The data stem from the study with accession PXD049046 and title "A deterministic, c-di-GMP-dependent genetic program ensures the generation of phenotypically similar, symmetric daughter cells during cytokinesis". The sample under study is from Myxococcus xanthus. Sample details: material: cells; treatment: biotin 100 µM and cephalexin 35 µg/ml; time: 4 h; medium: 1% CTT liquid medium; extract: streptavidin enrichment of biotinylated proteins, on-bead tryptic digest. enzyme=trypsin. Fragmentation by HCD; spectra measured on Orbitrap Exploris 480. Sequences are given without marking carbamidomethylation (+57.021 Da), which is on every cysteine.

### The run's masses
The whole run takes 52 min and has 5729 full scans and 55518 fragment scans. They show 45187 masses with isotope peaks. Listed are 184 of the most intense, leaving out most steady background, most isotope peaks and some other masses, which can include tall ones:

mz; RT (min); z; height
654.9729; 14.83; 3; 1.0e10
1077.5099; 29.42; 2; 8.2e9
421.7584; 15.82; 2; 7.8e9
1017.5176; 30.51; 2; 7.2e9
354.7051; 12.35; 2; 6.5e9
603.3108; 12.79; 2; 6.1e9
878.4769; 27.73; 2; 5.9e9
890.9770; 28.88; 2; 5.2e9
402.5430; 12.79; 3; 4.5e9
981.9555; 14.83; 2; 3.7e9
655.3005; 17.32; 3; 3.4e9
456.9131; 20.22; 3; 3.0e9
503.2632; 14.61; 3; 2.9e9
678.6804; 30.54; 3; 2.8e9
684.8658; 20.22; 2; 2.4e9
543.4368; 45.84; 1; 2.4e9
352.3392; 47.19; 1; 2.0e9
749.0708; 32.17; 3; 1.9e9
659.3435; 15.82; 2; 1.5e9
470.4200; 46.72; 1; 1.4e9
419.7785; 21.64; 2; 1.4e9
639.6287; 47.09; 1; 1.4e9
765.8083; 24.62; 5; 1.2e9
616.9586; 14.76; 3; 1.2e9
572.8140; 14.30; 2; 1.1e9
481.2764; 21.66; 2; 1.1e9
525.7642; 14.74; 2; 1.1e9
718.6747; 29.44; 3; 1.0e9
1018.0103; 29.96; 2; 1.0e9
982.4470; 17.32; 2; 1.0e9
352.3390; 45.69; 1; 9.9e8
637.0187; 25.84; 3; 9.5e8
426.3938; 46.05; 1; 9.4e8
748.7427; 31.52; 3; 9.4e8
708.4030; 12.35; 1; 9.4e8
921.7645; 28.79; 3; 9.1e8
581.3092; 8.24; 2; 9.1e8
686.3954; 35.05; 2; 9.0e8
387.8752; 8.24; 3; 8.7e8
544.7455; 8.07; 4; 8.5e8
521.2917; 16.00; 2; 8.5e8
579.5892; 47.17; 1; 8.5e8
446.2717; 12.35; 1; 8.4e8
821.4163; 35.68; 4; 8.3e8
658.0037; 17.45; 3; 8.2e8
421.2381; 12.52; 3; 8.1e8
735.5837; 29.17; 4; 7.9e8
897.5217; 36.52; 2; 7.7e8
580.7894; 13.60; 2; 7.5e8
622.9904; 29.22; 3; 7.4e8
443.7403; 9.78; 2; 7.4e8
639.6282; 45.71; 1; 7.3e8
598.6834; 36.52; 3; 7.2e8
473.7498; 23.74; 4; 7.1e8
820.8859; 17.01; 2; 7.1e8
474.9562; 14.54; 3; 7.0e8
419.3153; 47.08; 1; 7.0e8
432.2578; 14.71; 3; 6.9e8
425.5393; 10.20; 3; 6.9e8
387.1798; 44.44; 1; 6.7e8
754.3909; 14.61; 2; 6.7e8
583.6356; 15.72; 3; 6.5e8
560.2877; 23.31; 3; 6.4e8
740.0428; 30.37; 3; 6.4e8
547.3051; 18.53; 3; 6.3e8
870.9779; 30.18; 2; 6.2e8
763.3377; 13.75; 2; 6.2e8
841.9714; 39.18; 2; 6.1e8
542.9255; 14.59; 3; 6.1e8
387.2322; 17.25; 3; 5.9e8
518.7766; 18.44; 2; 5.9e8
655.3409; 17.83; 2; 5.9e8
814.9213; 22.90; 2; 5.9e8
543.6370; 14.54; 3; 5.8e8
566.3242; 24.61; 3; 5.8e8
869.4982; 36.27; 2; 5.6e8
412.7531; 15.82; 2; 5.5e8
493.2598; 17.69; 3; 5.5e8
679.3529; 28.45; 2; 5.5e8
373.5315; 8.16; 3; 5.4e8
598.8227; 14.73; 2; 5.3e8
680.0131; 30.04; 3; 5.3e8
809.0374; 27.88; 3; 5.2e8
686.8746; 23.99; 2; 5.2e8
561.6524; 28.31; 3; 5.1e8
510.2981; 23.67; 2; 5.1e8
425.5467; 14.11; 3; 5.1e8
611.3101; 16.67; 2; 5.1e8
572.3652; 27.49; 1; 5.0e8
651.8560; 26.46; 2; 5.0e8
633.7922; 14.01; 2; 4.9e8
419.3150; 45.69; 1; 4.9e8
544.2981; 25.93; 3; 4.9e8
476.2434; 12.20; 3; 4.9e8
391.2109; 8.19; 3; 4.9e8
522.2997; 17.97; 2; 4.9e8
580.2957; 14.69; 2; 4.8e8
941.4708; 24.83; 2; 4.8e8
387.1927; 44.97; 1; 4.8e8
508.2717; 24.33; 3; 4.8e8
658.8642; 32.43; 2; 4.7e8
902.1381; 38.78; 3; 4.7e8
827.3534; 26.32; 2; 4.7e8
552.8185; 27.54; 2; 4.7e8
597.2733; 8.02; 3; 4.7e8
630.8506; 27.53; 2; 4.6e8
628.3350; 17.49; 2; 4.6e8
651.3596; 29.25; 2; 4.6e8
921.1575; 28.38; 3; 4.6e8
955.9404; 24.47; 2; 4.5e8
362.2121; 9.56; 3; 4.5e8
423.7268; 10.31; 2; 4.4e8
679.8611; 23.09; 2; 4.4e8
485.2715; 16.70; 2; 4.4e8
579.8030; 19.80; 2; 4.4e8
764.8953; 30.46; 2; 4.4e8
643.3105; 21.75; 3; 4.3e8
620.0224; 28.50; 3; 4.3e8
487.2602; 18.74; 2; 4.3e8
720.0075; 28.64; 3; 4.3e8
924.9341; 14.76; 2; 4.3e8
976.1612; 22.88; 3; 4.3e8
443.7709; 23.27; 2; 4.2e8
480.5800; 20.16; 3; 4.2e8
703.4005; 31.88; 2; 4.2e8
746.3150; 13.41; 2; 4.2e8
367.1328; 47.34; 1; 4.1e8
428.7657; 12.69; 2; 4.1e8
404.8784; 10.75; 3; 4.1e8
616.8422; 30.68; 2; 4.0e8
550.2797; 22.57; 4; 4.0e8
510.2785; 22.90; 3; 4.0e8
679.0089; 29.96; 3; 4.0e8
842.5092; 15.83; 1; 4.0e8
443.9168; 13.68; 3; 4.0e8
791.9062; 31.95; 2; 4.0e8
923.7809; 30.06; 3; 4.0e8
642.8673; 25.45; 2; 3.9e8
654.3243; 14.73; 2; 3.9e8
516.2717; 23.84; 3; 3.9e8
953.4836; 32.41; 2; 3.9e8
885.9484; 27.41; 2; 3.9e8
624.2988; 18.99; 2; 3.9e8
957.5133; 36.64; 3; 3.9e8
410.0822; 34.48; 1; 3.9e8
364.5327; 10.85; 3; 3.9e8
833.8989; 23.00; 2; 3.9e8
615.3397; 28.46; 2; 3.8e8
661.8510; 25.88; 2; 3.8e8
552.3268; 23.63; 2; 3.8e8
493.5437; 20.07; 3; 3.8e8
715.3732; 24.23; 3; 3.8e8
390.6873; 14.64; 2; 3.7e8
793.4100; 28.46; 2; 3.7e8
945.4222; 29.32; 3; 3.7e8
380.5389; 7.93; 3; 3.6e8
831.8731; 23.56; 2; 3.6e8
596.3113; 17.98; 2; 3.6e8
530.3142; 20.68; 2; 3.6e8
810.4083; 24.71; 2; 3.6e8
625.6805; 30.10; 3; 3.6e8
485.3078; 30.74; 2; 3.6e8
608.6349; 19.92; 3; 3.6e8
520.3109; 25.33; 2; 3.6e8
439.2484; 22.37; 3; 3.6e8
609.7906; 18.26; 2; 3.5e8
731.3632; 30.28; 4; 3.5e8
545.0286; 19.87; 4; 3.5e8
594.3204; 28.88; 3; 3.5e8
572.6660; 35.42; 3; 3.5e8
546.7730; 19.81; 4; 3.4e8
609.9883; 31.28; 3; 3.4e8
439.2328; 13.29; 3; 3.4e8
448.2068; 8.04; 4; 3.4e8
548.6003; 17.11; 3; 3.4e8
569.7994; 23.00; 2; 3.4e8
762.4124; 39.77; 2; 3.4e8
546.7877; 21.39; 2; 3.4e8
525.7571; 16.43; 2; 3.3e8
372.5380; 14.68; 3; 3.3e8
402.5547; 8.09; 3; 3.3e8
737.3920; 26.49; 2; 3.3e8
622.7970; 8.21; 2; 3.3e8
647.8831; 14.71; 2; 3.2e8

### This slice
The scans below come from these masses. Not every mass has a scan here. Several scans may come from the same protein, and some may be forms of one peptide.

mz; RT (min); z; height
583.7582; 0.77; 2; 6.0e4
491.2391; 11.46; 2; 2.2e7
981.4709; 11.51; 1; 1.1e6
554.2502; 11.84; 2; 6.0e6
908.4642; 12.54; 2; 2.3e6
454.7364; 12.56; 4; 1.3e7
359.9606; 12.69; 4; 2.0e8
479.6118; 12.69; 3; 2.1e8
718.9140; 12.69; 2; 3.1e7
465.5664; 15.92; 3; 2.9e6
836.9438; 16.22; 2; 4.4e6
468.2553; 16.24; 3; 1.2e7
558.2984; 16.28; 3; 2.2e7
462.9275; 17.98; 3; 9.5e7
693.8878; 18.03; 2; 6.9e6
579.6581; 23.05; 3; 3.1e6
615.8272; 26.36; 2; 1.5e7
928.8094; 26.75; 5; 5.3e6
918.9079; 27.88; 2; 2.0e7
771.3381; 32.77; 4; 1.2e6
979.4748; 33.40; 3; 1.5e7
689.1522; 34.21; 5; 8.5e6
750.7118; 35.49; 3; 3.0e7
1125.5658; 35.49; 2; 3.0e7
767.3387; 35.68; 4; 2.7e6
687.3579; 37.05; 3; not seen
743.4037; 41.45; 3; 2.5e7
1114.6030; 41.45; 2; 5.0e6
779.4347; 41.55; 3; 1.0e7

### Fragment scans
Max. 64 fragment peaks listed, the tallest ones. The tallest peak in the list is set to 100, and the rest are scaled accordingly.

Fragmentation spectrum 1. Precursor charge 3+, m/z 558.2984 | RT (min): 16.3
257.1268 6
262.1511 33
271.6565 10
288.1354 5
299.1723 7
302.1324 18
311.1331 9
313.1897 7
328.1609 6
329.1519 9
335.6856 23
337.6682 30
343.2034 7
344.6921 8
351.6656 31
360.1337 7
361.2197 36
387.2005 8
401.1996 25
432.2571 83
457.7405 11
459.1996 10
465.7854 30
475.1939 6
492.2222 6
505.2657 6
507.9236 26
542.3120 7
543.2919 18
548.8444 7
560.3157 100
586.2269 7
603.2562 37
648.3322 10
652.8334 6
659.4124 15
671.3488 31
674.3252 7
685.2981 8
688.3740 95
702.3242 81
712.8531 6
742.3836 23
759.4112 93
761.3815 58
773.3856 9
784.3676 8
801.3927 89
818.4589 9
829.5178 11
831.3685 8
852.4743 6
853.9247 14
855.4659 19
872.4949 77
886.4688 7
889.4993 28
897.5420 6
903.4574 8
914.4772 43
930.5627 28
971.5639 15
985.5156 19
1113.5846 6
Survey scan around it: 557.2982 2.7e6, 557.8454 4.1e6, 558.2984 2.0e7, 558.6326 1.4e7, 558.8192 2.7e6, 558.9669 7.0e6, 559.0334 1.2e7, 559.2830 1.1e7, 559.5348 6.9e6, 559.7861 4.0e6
Putative IDs:
* DKACQVVLAQQAVSR	0.99
Source protein: FHA domain-containing protein (HNV28_25060, A0A7Y4ILN4)
Annotated peaks: 560.32 is y5; 688.37 is y6; 759.41 is y7; 801.39 is b7; 432.26 is y4; 702.32 is b6; 872.49 is y8; 914.48 is b8; 603.26 is b5; 361.22 is y3; 262.15 is y2; 671.35 is y6-NH3; 351.67 is b6++; 401.20 is b7++; 335.69 is y6-H2O++; 742.38 is y7-NH3; 855.47 is y8-NH3; 985.52 is b9; 543.29 is y5-NH3; 302.13 is b5++; 971.56 is y9; 457.74 is b8++; 271.66 is y5-H2O++; 459.20 is internal ACQV; 685.30 is b6-NH3; 784.37 is b7-NH3; 344.69 is y6++; 586.23 is b5-NH3; 313.19 is internal LAQ; 360.13 is internal ACQ; 674.33 is a6; 299.17 is internal QAV; 257.13 is internal QQ; 475.19 is b4; 328.16 is internal AQQ

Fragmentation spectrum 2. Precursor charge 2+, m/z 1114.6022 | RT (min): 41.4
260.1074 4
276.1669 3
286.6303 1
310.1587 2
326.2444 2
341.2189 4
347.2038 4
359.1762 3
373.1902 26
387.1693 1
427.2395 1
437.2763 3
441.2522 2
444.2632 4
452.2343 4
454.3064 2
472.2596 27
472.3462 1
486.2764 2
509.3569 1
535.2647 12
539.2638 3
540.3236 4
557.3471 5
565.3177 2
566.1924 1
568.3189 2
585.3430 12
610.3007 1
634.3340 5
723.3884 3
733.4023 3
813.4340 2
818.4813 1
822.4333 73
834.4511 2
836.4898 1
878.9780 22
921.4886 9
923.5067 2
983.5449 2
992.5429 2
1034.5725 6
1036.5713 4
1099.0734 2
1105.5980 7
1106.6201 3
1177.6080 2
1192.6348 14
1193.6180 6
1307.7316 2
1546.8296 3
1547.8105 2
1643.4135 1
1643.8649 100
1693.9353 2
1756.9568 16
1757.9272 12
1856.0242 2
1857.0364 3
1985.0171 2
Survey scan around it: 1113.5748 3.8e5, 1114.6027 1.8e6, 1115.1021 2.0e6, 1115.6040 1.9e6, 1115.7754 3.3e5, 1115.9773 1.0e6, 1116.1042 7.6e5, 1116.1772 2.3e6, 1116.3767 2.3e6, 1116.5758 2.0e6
Putative IDs:
* LMQVLPK(+226.08)SALSTVVGMATR	0.90
Source protein: Phosphatidylserine decarboxylase proenzyme (psd, Q1D614)
Annotated peaks: 1643.86 is y14; 822.43 is y14++; 472.26 is b4; 373.19 is b3; 878.98 is y15++; 1756.96 is y15; 1192.63 is y12; 535.26 is y5; 585.34 is b5; 921.49 is y9; 1105.60 is y11; 1034.57 is y10; 557.35 is a5; 634.33 is y6; 347.20 is y3; 452.23 is y9-H2O++; 341.22 is internal QVL; 444.26 is a4; 260.11 is internal MQ; 1036.57 is b7; 723.39 is internal PK(+226.08)SAL; 359.18 is internal MQV; 539.26 is internal PK(+226.08)S; 733.40 is y7; 276.17 is y2; 1857.04 is y16 isotope; 568.32 is b5-NH3; 834.45 is y8; 983.54 is y17-H2O++; 813.43 is y14-H2O++; 1177.61 is b9-NH3; 1856.02 is y16; 992.54 is y17++; 1307.73 is b10; 565.32 is internal LPK(+226.08); 1693.94 is b14; 610.30 is internal PK(+226.08)SA

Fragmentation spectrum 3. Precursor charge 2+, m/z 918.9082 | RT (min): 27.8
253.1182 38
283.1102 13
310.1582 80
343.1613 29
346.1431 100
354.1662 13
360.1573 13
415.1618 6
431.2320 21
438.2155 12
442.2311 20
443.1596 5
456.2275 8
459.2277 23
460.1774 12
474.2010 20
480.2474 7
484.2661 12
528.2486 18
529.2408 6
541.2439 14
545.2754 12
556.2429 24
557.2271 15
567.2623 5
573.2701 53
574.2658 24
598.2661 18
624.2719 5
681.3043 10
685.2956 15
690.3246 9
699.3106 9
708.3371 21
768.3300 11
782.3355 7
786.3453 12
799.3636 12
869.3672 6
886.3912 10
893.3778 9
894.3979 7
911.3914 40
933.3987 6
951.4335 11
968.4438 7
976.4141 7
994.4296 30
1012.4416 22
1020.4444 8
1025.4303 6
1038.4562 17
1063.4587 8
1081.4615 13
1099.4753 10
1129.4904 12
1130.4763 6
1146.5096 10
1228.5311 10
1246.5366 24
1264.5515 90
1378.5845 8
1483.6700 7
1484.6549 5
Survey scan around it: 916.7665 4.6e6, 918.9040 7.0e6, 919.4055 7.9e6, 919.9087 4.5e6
Putative IDs:
* VMDLNPESGGEK(+226.08)TSF	0.90
Source protein: FHA domain-containing protein (HNV28_25060, A0A7Y4ILN4)
Annotated peaks: 346.14 is b3; 1264.55 is y10; 573.27 is b5; 253.12 is y2; 343.16 is internal DLN; 1246.54 is y10-H2O; 556.24 is b5-NH3; 459.23 is b4; 708.34 is y4; 431.23 is a4; 474.20 is internal MDLN; 598.27 is internal GGEK(+226.08); 1038.46 is y8; 541.24 is internal GEK(+226.08); 360.16 is internal MDL; 354.17 is y3; 1129.49 is b11; 799.36 is b7; 545.28 is a5; 438.22 is internal K(+226.08)T-H2O; 951.43 is y7; 886.39 is b8; 690.32 is y4-H2O; 456.23 is internal K(+226.08)T; 1378.58 is y11; 1020.44 is y8-H2O; 782.34 is b7-NH3; 1483.67 is b12; 894.40 is y6; 869.37 is y14++; 624.27 is y10-NH3++

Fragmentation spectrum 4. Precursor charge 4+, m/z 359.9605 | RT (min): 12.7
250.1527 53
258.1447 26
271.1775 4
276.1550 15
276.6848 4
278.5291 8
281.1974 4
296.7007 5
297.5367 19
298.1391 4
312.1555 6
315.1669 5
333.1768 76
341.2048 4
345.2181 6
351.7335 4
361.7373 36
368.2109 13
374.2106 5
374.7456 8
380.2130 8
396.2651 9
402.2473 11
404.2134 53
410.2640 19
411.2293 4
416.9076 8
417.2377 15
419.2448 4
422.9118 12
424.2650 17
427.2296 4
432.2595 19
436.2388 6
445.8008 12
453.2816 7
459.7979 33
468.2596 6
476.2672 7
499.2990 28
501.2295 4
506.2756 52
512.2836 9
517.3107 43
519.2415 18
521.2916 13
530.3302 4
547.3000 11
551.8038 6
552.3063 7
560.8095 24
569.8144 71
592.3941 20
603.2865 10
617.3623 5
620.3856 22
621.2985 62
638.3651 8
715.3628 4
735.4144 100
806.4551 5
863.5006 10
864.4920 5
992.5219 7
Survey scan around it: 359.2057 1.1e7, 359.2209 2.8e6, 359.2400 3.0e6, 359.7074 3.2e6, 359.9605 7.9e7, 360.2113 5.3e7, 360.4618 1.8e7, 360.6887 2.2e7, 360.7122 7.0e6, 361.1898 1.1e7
Putative IDs:
* GLKPGLRPVDAGEK	0.99
Source protein: Phosphatidylserine decarboxylase proenzyme (psd, Q1D614)
Annotated peaks: 333.18 is y3; 569.81 is y11++; 404.21 is y4; 517.31 is b10++; 361.74 is b7++; 459.80 is b9++; 258.14 is y2-H2O; 560.81 is y11-H2O++; 620.39 is internal PGLRPV; 410.26 is b8++; 519.24 is y5; 424.27 is internal PGLR; 276.16 is y2; 521.29 is y10++; 422.91 is y12+++; 512.28 is y10-H2O++; 396.27 is b4; 380.21 is y11+++; 453.28 is b5; 312.16 is internal PVD; 436.24 is y8++; 468.26 is internal RPVD; 315.17 is y3-H2O; 427.23 is y8-H2O++; 715.36 is y7; 281.20 is b3-H2O; 501.23 is y5-H2O

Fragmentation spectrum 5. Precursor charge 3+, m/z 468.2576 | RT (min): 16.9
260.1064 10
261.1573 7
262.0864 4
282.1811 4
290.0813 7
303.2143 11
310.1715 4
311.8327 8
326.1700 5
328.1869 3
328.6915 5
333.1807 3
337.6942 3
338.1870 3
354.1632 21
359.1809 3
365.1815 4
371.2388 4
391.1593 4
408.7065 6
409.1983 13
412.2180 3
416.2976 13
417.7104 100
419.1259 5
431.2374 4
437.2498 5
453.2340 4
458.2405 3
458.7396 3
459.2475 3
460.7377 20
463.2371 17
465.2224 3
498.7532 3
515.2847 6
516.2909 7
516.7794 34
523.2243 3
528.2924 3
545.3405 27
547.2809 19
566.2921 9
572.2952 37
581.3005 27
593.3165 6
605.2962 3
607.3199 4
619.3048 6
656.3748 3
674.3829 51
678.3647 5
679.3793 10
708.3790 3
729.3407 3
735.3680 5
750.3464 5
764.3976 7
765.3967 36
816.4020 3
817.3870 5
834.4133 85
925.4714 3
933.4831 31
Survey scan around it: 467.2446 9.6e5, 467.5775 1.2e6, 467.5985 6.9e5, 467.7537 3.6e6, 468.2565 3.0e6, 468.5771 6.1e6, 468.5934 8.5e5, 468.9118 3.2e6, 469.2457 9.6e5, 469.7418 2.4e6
Putative IDs:
* LPVPAPVHQAAM(+15.99)R	0.90
Source protein: Phosphatidylserine decarboxylase proenzyme (psd, Q1D614)
Annotated peaks: 547.28 is y10++; 463.24 is y8++; 515.28 is y10-CH4SO++; 365.18 is y6++; 431.24 is y8-CH4SO++; 925.47 is y8; 729.34 is y6; 498.75 is y9++

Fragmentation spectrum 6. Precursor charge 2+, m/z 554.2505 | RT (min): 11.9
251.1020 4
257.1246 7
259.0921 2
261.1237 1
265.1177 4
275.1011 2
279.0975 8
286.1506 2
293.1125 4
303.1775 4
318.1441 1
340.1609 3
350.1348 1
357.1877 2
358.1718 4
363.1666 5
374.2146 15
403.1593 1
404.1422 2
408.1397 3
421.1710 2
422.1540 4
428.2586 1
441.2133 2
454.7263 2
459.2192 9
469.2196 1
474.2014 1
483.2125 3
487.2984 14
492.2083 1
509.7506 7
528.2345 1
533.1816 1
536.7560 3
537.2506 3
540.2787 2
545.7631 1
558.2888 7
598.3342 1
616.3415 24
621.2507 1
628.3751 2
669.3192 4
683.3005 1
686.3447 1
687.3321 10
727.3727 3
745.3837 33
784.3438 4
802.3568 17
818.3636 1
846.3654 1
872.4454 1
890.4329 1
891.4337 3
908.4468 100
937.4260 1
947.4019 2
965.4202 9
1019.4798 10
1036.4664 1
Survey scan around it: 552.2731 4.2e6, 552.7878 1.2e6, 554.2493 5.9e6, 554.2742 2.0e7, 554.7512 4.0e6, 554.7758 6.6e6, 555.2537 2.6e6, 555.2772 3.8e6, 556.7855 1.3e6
Putative IDs:
* AAYDEVTTHT	0.99
Source protein: Phosphatidylserine decarboxylase proenzyme (psd, Q1D614)
Annotated peaks: 802.36 is y7; 687.33 is y6; 965.42 is y8; 459.22 is y4; 257.12 is y2; 558.29 is y5; 784.34 is y7-H2O; 669.32 is y6-H2O; 358.17 is y3; 340.16 is y3-H2O; 483.21 is y8++; 408.14 is internal YDE; 540.28 is y5-H2O; 947.40 is y8-H2O; 421.17 is b4; 441.21 is y4-H2O; 1036.47 is y9; 350.13 is internal AYD; 403.16 is b4-H2O

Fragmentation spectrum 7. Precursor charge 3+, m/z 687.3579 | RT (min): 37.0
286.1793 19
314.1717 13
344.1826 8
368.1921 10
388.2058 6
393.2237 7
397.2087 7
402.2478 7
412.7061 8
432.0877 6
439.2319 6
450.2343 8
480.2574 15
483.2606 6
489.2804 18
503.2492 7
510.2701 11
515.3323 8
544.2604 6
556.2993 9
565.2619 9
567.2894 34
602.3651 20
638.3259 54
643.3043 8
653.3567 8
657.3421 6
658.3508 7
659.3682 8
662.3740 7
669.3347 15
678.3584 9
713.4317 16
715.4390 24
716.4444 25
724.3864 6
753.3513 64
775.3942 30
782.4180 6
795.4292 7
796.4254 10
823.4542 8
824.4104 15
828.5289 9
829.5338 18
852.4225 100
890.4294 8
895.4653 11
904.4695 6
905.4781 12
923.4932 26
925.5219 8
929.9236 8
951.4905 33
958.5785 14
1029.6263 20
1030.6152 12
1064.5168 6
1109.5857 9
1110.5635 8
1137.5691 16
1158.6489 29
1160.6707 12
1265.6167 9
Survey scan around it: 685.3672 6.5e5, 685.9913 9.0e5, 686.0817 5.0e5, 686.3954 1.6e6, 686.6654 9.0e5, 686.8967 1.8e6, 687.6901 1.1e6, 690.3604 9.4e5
Putative IDs:
* TLAPAAQAAGAWVVDASSAFR	0.99
Source protein: Aspartate-semialdehyde dehydrogenase (HNV28_27320, A0A7Y4IMI7)
Annotated peaks: 852.42 is y8; 753.35 is y7; 638.33 is y6; 567.29 is y5; 951.49 is y9; 923.49 is b11; 286.18 is b3; 1137.57 is y10; 480.26 is y4; 314.17 is internal VVD; 905.48 is b11-H2O; 510.27 is internal PAAQAA; 368.19 is internal PAAQ; 1109.59 is b12; 1265.62 is y12; 653.36 is b7; 795.43 is b9; 393.22 is y3; 439.23 is internal PAAQA
Probably co-isolated: TLEAEILLSAVGR/2 at m/z 686.40, with 344.18 is b3; 402.25 is y4; 489.28 is y5; 544.26 is b5; 602.37 is y6; 657.34 is b6; 828.53 is y8

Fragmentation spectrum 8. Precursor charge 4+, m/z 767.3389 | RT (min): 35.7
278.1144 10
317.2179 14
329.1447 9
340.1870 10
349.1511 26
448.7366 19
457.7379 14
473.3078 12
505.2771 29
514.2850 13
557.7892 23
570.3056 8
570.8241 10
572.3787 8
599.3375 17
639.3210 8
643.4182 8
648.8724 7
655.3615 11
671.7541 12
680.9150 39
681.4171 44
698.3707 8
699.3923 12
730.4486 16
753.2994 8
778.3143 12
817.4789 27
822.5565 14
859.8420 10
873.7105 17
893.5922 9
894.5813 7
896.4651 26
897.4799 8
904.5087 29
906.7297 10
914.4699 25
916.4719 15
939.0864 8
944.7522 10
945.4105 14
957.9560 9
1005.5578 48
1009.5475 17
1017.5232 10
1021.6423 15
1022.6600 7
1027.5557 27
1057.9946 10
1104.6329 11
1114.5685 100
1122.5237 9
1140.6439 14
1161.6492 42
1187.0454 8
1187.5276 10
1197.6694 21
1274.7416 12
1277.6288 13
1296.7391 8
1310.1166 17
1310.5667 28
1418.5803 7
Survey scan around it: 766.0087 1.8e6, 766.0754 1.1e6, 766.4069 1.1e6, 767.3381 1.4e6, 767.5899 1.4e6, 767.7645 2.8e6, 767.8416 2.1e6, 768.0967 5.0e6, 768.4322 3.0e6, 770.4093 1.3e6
Putative IDs:
* AYNVDMEEAEHSFEHYPTFAQFFTR	0.99
Source protein: Phosphatidylserine decarboxylase proenzyme (psd, Q1D614)
Annotated peaks: 1114.57 is y9; 349.15 is b3; 557.79 is y9++; 873.71 is y21+++; 916.47 is y7; 1277.63 is y10; 906.73 is y22+++; 1017.52 is y8; 1057.99 is y17++; 944.75 is y23+++; 957.96 is y15++; 1122.52 is y18++; 329.14 is internal NVD; 1187.05 is y19++; 698.37 is y5; 753.30 is b13-H2O++; 570.31 is y4; 639.32 is y10++
Probably co-isolated: HGIYALTGTIIGVTSSSAVGVAVK/3 at m/z 767.76, with 317.22 is y3; 473.31 is y5; 572.38 is y6; 643.42 is y7; 655.36 is b6; 730.45 is y8; 817.48 is y9; 904.51 is y10; 914.47 is b9; 1005.56 is y11; 1027.56 is b10; 1104.63 is y12; 1140.64 is b11; 1161.65 is y13; 1197.67 is b12; 1274.74 is y14; 1296.74 is b13

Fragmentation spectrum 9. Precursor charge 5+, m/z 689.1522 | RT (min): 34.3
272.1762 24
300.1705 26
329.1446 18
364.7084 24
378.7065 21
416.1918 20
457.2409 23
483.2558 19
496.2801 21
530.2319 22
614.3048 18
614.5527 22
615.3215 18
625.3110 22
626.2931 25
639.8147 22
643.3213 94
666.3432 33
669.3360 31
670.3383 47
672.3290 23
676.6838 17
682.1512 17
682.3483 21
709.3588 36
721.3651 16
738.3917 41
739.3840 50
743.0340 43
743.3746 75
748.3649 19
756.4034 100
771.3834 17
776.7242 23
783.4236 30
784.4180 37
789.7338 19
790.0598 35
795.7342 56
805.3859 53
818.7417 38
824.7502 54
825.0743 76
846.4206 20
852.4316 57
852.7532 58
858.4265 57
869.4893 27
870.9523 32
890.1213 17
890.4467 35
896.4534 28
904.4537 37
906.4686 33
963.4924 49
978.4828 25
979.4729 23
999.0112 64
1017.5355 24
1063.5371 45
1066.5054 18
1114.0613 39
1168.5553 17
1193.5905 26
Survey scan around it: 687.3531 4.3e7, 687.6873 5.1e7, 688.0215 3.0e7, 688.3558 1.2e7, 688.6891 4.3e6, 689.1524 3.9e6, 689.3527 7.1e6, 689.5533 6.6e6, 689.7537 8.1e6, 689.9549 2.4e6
Putative IDs: no peptide assigned

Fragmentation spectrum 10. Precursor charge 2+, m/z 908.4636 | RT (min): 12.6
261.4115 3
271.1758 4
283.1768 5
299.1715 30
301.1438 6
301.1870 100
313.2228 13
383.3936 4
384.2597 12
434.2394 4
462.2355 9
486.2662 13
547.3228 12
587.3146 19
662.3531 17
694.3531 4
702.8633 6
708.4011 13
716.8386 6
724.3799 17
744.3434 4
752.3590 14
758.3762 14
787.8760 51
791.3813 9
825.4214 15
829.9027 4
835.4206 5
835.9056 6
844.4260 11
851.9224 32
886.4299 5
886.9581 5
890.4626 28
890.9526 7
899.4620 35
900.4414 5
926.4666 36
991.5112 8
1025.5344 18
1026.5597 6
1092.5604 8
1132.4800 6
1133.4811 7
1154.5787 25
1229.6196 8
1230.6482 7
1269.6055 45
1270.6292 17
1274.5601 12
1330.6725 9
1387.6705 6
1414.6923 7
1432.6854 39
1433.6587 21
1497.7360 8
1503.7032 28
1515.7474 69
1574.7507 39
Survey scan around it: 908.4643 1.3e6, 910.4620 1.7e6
Putative IDs:
* IKAAYDEVTTHTGQPGK	0.99
Source protein: Phosphatidylserine decarboxylase proenzyme (psd, Q1D614)
Annotated peaks: 301.19 is y3; 1515.75 is b14; 787.88 is y15++; 1269.61 is y12; 1432.69 is y13; 1574.75 is y15; 926.47 is y9; 899.46 is precursor-H2O++; 851.92 is y16++; 890.46 is b8; 1503.70 is y14; 1154.58 is y11; 587.31 is y6; 1025.53 is y10; 662.35 is b6; 724.38 is y7; 825.42 is y8; 758.38 is b14++; 752.36 is y14++; 313.22 is b3; 486.27 is y5; 384.26 is b4; 547.32 is b5; 1330.67 is b12; 1229.62 is b11; 991.51 is b9; 1092.56 is b10; 1497.74 is b14-H2O; 716.84 is y13++; 1387.67 is b13; 835.42 is b16++; 283.18 is y3-H2O; 434.24 is internal KAAY; 694.35 is b13++; 271.18 is internal KAA

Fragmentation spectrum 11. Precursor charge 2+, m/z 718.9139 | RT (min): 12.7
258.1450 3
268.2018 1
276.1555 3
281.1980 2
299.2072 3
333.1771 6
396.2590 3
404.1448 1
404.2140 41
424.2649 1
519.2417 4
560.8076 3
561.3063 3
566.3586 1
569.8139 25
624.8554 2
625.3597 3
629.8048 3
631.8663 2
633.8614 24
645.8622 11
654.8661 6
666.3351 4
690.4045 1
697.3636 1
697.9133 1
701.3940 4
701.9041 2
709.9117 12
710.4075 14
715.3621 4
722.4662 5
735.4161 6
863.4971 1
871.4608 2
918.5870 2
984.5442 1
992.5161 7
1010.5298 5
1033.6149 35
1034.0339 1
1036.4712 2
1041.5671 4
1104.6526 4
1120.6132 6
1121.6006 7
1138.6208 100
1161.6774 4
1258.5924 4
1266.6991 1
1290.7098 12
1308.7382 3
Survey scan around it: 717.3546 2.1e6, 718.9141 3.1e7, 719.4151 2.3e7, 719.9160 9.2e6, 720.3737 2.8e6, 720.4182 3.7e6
The same neutral mass as scan 4, at another charge and at about the same time. Recurring here: scan 4's b4, y2, y3, y4, y5, y7 and y11++.
Putative IDs:
* GLKPGLRPVDAGEK	0.99
Source protein: Phosphatidylserine decarboxylase proenzyme (psd, Q1D614)
Annotated peaks: 1138.62 is y11; 404.21 is y4; 1033.61 is b10; 569.81 is y11++; 633.86 is y12++; 710.41 is precursor-NH3++; 709.91 is precursor-H2O++; 1290.71 is b13; 645.86 is b13++; 1121.60 is y11-NH3; 1120.61 is y11-H2O; 333.18 is y3; 722.47 is b7; 1041.57 is y10; 715.36 is y7; 1104.65 is b11; 519.24 is y5; 1161.68 is b12; 396.26 is b4; 625.36 is y12-H2O++ isotope; 561.31 is y11-NH3++; 299.21 is b3; 276.16 is y2; 258.15 is y2-H2O; 560.81 is y11-H2O++; 918.59 is b9; 624.86 is y12-H2O++; 281.20 is b3-H2O; 871.46 is y8; 424.26 is internal PGLR; 690.40 is y13++; 984.54 is y9

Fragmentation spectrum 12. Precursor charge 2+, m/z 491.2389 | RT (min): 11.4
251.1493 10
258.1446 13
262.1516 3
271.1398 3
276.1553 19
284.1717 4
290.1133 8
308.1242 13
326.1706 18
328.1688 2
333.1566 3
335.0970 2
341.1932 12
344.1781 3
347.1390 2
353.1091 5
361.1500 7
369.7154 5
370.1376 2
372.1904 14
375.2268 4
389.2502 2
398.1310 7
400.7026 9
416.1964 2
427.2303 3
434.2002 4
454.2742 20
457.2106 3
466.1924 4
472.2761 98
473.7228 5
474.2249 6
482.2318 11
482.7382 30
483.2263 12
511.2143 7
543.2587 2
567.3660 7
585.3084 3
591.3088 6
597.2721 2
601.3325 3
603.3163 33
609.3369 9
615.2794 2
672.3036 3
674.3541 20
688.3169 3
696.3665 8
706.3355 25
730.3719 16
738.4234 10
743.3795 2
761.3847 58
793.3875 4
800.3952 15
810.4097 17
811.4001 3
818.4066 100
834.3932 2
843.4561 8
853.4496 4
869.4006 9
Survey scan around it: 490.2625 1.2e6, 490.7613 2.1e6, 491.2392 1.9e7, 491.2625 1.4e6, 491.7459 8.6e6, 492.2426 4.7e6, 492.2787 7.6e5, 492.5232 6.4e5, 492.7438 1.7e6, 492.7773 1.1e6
Putative IDs:
* YGSAMPVEK	0.99
Source protein: Phosphatidylserine decarboxylase proenzyme (psd, Q1D614)
Annotated peaks: 818.41 is y8; 472.28 is y4; 761.38 is y7; 603.32 is y5; 674.35 is y6; 276.16 is y2; 326.17 is internal PVE; 800.40 is y8-H2O; 372.19 is y7-H2O++; 308.12 is b3; 258.14 is y2-H2O; 482.23 is precursor-H2O++; 400.70 is y8-H2O++; 290.11 is b3-H2O; 361.15 is b4-H2O; 375.23 is y3; 585.31 is y5-H2O; 457.21 is internal MPVE; 688.32 is b7-H2O; 743.38 is y7-H2O; 347.14 is internal GSAM; 328.17 is internal MPV
Probably co-isolated: EDGNILGHK/2 at m/z 491.75, with 284.17 is y2; 341.19 is y3; 454.27 is y4; 738.42 is y7; 853.45 is y8

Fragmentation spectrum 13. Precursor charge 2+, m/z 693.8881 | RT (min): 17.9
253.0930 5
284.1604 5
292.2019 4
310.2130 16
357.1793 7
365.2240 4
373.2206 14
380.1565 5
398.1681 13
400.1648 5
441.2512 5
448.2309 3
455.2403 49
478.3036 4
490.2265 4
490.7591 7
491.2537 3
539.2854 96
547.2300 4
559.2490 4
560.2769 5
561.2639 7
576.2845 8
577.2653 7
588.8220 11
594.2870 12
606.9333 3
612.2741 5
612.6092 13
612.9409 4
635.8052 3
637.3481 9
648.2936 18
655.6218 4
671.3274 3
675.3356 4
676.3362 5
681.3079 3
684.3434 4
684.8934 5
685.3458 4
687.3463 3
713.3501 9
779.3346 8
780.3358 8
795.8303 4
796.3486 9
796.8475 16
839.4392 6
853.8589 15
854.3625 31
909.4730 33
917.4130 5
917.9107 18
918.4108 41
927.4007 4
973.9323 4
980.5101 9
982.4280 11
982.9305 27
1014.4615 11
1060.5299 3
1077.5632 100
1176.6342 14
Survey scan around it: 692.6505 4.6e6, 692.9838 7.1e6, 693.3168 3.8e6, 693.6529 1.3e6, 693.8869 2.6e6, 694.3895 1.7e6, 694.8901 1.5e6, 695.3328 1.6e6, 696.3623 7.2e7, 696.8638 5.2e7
Compared with scan 5, this peptide measures about 15.99 Da lighter. Shifted by that mass, divided by the ion's charge: scan 5's y6 to 713.35, y6++ to 357.18, y8 to 909.47, y8++ to 455.24, y9++ to 490.76.
Putative IDs:
* LPVPAPVHQAAMR	0.99
Source protein: Phosphatidylserine decarboxylase proenzyme (psd, Q1D614)
Annotated peaks: 1077.56 is y10; 539.29 is y10++; 455.24 is y8++; 909.47 is y8; 310.21 is b3; 1176.63 is y11; 588.82 is y11++; 637.35 is y12++; 980.51 is y9; 713.35 is y6; 357.18 is y6++; 490.76 is y9++; 478.30 is b5; 292.20 is b3-H2O; 1060.53 is y10-NH3; 448.23 is y4
Probably co-isolated: IEKDTERDYFMSAEDAR/3 at m/z 692.65, with 490.23 is y4; 561.26 is y5; 648.29 is y6; 779.33 is y7

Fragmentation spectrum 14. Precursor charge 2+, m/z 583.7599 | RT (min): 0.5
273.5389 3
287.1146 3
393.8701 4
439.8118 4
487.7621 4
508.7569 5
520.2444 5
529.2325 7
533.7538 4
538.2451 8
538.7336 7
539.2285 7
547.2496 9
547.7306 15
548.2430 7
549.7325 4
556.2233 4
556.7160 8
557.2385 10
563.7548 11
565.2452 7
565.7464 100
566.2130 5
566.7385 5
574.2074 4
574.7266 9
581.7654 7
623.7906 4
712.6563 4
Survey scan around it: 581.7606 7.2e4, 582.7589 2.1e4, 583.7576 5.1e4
Putative IDs: not identified

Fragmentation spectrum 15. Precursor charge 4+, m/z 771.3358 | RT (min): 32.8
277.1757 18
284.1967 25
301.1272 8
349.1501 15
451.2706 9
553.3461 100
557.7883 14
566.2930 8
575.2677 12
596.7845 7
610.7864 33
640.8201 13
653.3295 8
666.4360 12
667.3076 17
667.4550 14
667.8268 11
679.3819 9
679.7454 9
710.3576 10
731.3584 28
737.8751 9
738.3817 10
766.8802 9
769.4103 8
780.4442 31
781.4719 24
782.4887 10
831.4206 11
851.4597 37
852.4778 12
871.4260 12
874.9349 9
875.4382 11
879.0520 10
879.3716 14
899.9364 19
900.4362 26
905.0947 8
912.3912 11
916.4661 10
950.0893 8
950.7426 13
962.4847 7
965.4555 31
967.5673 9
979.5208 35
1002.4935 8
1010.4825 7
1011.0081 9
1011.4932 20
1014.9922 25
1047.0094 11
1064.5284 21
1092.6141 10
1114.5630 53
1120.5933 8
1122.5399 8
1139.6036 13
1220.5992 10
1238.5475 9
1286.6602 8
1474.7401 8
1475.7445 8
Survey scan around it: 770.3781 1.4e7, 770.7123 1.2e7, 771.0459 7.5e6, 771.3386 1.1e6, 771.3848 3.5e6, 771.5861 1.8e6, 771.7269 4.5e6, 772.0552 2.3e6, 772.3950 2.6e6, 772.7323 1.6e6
Relative to scan 8, this peptide measures about 15.99 Da heavier. Shared peaks include scan 8's b3, y7, y9 and y9++. Shifted by that mass, divided by the ion's charge: that scan's y21+++ to 879.05, y23+++ to 950.09.
Putative IDs:
* AYNVDM(+15.99)EEAEHSFEHYPTFAQFFTR	0.90
Source protein: Phosphatidylserine decarboxylase proenzyme (psd, Q1D614)
Annotated peaks: 1114.56 is y9; 349.15 is b3; 557.79 is y9++; 879.05 is y21+++; 916.47 is y7; 950.09 is y23+++; 769.41 is y6
Probably co-isolated: LAVVMGHSHCGAIQATLDYLR/3 at m/z 771.39, with 284.20 is b3; 566.29 is y4; 679.38 is y5; 851.46 is y7; 979.52 is y8

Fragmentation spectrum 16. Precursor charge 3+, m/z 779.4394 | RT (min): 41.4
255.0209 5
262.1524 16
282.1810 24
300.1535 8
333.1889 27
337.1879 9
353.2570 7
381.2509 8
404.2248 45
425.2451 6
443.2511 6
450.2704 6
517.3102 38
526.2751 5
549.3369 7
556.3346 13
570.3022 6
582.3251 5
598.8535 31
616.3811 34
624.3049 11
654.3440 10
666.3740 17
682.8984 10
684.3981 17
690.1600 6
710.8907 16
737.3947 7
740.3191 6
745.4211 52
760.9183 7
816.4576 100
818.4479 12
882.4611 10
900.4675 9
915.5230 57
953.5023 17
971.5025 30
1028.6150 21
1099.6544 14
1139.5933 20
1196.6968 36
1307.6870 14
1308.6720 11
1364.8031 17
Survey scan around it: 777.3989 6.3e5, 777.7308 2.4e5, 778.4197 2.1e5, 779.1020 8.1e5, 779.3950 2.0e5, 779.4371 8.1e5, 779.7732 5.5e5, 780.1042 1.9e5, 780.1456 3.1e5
Putative IDs: no confident match
Part of the spectrum fits: VLETLGASEAPAPALVAEVLAASR/3 at m/z 779.10, with 262.15 is y2; 333.19 is y3; 404.22 is y4; 443.25 is b4; 517.31 is y5; 556.33 is b5; 616.38 is y6; 745.42 is y7; 816.46 is y8; 900.47 is b9; 915.52 is y9; 971.50 is b10; 1028.62 is y10; 1099.65 is y11; 1139.59 is b12; 1196.70 is y12; 1307.69 is b14

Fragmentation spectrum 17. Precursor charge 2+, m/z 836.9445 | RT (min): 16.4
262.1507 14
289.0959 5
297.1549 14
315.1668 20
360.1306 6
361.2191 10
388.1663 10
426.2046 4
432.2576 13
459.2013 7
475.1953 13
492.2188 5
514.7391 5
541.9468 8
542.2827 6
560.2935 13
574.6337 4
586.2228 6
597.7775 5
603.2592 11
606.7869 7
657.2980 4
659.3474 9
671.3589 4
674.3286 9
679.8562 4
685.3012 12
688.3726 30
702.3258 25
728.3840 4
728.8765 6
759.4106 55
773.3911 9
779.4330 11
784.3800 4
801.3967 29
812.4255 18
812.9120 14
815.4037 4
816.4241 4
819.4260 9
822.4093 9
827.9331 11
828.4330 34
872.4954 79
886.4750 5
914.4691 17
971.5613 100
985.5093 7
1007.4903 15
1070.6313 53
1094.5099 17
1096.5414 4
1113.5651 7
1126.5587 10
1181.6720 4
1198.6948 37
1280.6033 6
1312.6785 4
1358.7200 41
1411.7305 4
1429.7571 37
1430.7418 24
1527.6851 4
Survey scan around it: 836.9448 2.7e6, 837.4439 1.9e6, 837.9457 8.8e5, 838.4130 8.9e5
The same neutral mass as scan 1, in a different charge state and at about the same time. The peaks in common include scan 1's b9, y2, y3, y4, y6, y7, y8 and y9.
Putative IDs:
* DKACQVVLAQQAVSR	0.99
Source protein: FHA domain-containing protein (HNV28_25060, A0A7Y4ILN4)
Annotated peaks: 971.56 is y9; 872.50 is y8; 759.41 is y7; 1070.63 is y10; 1358.72 is y12; 1429.76 is y13; 1198.69 is y11; 828.43 is precursor-NH3++; 688.37 is y6; 801.40 is b7; 702.33 is b6; 315.17 is b3; 914.47 is b8; 297.15 is b3-H2O; 262.15 is y2; 475.20 is b4; 432.26 is y4; 685.30 is b6-NH3; 779.43 is y14++; 603.26 is b5; 827.93 is precursor-H2O++; 388.17 is internal CQV; 361.22 is y3; 674.33 is a6; 459.20 is internal ACQV; 985.51 is b9; 1113.57 is b10; 586.22 is b5-NH3; 360.13 is internal ACQ; 289.10 is internal CQ; 886.48 is a8; 1181.67 is y11-NH3; 671.36 is y6-NH3; 784.38 is b7-NH3; 1411.73 is b13; 1096.54 is b10-NH3; 679.86 is y12++; 1312.68 is b12
Probably co-isolated: NNYRNAHSATTWSGQYVGGAEAR/3 at m/z 837.39, with 659.35 is y7; 822.41 is y8; 1007.49 is y10; 1280.60 is y12

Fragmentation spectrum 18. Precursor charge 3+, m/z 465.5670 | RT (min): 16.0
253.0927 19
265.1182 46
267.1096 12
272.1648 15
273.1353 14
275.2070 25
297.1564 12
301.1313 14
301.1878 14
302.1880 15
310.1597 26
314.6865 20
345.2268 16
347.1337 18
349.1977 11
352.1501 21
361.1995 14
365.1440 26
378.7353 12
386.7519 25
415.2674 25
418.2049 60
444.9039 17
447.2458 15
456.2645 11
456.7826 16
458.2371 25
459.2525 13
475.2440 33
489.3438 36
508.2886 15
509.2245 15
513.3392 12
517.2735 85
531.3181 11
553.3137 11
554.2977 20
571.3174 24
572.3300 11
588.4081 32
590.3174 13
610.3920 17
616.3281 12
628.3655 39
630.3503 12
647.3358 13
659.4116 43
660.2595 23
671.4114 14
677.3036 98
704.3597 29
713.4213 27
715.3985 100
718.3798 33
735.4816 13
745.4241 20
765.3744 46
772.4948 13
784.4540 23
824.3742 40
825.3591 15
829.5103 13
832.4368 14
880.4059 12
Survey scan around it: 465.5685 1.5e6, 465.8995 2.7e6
Putative IDs:
* NKQSLFCVNER	0.99
Source protein: Phosphatidylserine decarboxylase proenzyme (psd, Q1D614)
Annotated peaks: 677.30 is y5; 517.27 is y4; 418.20 is y3; 824.37 is y6; 458.24 is b4; 571.32 is b5; 554.30 is b5-NH3; 553.31 is b5-H2O

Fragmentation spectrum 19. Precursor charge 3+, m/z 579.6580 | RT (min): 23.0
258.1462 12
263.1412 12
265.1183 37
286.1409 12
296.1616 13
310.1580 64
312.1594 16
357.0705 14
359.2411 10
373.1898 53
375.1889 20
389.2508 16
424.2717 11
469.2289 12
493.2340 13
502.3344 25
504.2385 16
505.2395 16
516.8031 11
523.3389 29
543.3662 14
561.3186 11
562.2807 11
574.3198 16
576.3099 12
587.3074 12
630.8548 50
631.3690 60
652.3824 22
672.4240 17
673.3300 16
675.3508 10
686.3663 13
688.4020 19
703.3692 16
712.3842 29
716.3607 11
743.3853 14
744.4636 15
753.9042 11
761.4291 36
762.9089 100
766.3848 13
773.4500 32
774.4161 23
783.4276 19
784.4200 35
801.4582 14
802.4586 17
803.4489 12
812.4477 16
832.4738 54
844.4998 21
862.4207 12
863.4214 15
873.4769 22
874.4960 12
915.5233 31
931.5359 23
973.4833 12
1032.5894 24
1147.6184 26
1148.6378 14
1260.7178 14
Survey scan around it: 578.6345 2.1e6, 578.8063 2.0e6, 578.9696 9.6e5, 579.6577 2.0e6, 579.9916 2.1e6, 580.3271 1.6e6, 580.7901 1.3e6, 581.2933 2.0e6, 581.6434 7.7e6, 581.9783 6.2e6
Putative IDs:
* LVTYLDTVAGKCAVVK	0.99
Source protein: Phosphatidylserine decarboxylase proenzyme (psd, Q1D614)
Annotated peaks: 762.91 is y14++; 832.47 is y8; 630.85 is y12++; 761.43 is y7; 712.38 is y13++; 1147.62 is y11; 1032.59 is y10; 931.54 is y9; 574.32 is y11++; 812.45 is y15++; 703.37 is y13-H2O++; 1260.72 is y12; 493.23 is internal TYLD; 576.31 is y5; 803.45 is y15-H2O++; 753.90 is y14-H2O++; 516.80 is y10++

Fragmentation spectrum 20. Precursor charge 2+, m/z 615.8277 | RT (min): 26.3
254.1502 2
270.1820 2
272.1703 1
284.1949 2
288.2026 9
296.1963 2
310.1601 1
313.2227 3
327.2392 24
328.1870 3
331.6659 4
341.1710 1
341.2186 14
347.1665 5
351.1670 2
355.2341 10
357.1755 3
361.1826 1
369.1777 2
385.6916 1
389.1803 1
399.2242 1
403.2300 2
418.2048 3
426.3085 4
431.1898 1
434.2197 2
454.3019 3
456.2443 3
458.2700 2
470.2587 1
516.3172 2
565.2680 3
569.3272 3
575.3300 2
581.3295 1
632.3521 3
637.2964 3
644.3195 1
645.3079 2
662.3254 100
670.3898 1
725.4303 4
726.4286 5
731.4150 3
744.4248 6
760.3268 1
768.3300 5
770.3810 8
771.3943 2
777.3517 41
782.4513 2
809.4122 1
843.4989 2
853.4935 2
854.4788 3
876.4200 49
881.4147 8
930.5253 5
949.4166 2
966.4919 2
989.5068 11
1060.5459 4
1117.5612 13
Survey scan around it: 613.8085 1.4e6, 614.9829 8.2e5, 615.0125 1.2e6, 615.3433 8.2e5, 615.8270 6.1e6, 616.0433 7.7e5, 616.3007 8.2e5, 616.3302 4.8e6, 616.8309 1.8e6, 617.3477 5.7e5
Putative IDs: unknown
Part of the spectrum fits: AAIRDENPVLMFEGER/3 at m/z 616.31, with 361.18 is y3; 637.30 is y5; 768.33 is y6; 770.38 is b7; 881.41 is y7

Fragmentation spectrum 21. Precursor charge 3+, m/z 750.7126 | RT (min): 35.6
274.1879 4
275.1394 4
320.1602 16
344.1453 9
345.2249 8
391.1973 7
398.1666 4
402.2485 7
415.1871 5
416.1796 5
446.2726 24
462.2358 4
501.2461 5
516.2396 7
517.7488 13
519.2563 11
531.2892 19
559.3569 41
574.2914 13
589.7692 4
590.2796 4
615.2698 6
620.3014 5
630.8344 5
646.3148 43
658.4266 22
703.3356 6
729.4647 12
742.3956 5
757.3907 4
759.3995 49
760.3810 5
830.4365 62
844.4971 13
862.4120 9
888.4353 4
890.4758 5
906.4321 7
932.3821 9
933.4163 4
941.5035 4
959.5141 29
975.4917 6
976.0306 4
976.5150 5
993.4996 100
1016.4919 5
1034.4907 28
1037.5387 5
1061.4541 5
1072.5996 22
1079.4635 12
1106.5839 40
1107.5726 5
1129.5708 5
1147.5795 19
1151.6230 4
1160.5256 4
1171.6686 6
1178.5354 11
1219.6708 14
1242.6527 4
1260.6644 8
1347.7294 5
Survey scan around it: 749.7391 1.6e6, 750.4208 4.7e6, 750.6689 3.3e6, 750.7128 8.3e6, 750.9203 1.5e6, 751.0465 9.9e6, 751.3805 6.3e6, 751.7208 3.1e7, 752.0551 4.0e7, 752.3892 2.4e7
Putative IDs:
* SEAGAAQSTEFVLDDAVITLGR	0.99
Source protein: FHA domain-containing protein (HNV28_25060, A0A7Y4ILN4)
Annotated peaks: 559.36 is y5; 959.51 is y9; 446.27 is y4; 658.43 is y6; 1072.60 is y10; 844.50 is y8; 1079.46 is b11; 729.46 is y7; 1178.54 is b12; 344.15 is internal LDD; 345.22 is y3; 1171.67 is y11; 615.27 is b7; 1061.45 is b11-H2O; 416.18 is b5; 398.17 is b5-H2O; 941.50 is y9-H2O; 1160.53 is b12-H2O

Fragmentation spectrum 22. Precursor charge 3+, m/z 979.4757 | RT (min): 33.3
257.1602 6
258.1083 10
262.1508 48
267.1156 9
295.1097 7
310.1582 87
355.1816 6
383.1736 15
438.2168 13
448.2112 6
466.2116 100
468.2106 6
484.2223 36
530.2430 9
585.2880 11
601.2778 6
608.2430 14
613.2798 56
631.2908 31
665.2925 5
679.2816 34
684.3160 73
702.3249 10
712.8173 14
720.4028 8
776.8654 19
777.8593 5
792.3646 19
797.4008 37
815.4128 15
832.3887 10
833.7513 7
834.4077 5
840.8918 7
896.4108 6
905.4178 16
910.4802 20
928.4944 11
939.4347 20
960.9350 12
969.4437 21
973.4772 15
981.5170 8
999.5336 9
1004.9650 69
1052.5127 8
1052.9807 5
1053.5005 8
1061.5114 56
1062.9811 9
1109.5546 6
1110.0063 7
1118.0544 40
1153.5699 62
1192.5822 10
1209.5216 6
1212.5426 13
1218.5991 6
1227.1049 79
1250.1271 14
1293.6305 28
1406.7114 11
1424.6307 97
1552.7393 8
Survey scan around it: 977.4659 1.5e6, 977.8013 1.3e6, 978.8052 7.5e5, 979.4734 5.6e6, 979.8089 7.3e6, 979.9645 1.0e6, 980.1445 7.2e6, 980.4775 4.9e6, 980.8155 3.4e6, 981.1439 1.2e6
Putative IDs: none found
Part of the spectrum fits: MYEQLTDDELFAEVVR/2 at m/z 979.47, with 295.11 is b2; 665.29 is b5; 720.40 is y6; 1192.58 is y10; 1293.63 is y11; 1406.71 is y12

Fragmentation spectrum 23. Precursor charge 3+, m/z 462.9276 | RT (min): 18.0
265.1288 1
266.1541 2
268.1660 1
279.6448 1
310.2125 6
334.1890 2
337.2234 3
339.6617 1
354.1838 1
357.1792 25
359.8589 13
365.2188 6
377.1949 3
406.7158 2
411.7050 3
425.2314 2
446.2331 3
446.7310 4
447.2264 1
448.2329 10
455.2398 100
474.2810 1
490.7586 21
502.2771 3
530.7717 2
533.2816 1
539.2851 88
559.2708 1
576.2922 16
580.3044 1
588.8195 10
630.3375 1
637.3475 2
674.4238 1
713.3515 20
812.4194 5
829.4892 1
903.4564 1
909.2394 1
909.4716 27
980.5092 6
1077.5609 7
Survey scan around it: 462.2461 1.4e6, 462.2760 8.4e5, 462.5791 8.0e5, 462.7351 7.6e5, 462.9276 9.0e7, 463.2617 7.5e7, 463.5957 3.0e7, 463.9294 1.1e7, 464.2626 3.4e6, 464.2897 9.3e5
The same neutral mass as scan 13, at another charge and at about the same time. Shared peaks include that scan's y8, y8++, y9, y9++, y10, y10++, y11++ and y12++.
Putative IDs:
* LPVPAPVHQAAMR	0.99
Source protein: Phosphatidylserine decarboxylase proenzyme (psd, Q1D614)
Annotated peaks: 455.24 is y8++; 539.29 is y10++; 909.47 is y8; 357.18 is y6++; 490.76 is y9++; 713.35 is y6; 576.29 is y5; 359.86 is y10+++; 588.82 is y11++; 448.23 is y4; 1077.56 is y10; 310.21 is b3; 980.51 is y9; 365.22 is internal PVPA; 812.42 is y7; 446.73 is y8-NH3++; 502.28 is internal PAPVH; 377.19 is y3; 425.23 is y12+++; 530.77 is y10-NH3++; 334.19 is internal PVH; 406.72 is y7++; 637.35 is y12++; 559.27 is y5-NH3; 630.34 is internal PAPVHQ; 268.17 is internal VPA; 674.42 is b7; 533.28 is internal PVHQA; 580.30 is y11-NH3++

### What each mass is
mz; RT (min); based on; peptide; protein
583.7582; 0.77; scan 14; unlabelled; -
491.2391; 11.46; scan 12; YGSAMPVEK; psd
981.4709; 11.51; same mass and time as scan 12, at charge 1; YGSAMPVEK; psd
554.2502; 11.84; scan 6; AAYDEVTTHT; psd
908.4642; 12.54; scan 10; IKAAYDEVTTHTGQPGK; psd
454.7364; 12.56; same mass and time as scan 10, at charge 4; IKAAYDEVTTHTGQPGK; psd
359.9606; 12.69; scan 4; GLKPGLRPVDAGEK; psd
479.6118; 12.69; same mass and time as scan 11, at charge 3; GLKPGLRPVDAGEK; psd
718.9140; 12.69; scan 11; GLKPGLRPVDAGEK; psd
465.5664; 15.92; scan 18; NKQSLFCVNER; psd
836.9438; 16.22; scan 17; DKACQVVLAQQAVSR; FHA domain-containing protein (A0A7Y4ILN4)
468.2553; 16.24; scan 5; LPVPAPVHQAAM(+15.99)R; psd
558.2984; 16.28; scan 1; DKACQVVLAQQAVSR; FHA domain-containing protein (A0A7Y4ILN4)
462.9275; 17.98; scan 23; LPVPAPVHQAAMR; psd
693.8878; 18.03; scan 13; LPVPAPVHQAAMR; psd
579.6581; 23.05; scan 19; LVTYLDTVAGKCAVVK; psd
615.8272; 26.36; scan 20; unlabelled; -
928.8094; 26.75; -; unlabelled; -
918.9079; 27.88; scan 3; VMDLNPESGGEK(+226.08)TSF; FHA domain-containing protein (A0A7Y4ILN4)
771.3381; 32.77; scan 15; AYNVDM(+15.99)EEAEHSFEHYPTFAQFFTR; psd
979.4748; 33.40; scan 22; unlabelled; -
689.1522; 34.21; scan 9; unlabelled; -
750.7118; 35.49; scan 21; SEAGAAQSTEFVLDDAVITLGR; FHA domain-containing protein (A0A7Y4ILN4)
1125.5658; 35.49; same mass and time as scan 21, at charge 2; SEAGAAQSTEFVLDDAVITLGR; FHA domain-containing protein (A0A7Y4ILN4)
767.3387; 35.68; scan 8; AYNVDMEEAEHSFEHYPTFAQFFTR; psd
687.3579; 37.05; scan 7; TLAPAAQAAGAWVVDASSAFR; Aspartate-semialdehyde dehydrogenase (A0A7Y4IMI7)
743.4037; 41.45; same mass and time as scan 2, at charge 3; LMQVLPK(+226.08)SALSTVVGMATR; psd
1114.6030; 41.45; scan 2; LMQVLPK(+226.08)SALSTVVGMATR; psd
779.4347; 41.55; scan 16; unlabelled; -

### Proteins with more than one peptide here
- Scans 1, 3, 17 and 21: 3 peptides of FHA domain-containing protein (HNV28_25060, A0A7Y4ILN4). These scans cover residues 11-47 and 103-117 of its 356 residues.
- Scans 2, 4, 5, 6, 8, 10, 11, 12, 13, 15, 18, 19 and 23: 9 peptides of Phosphatidylserine decarboxylase proenzyme (psd, Q1D614). These scans cover residues 9-40, 45-83, 173-199, 208-224 and 228-236 of its 280 residues.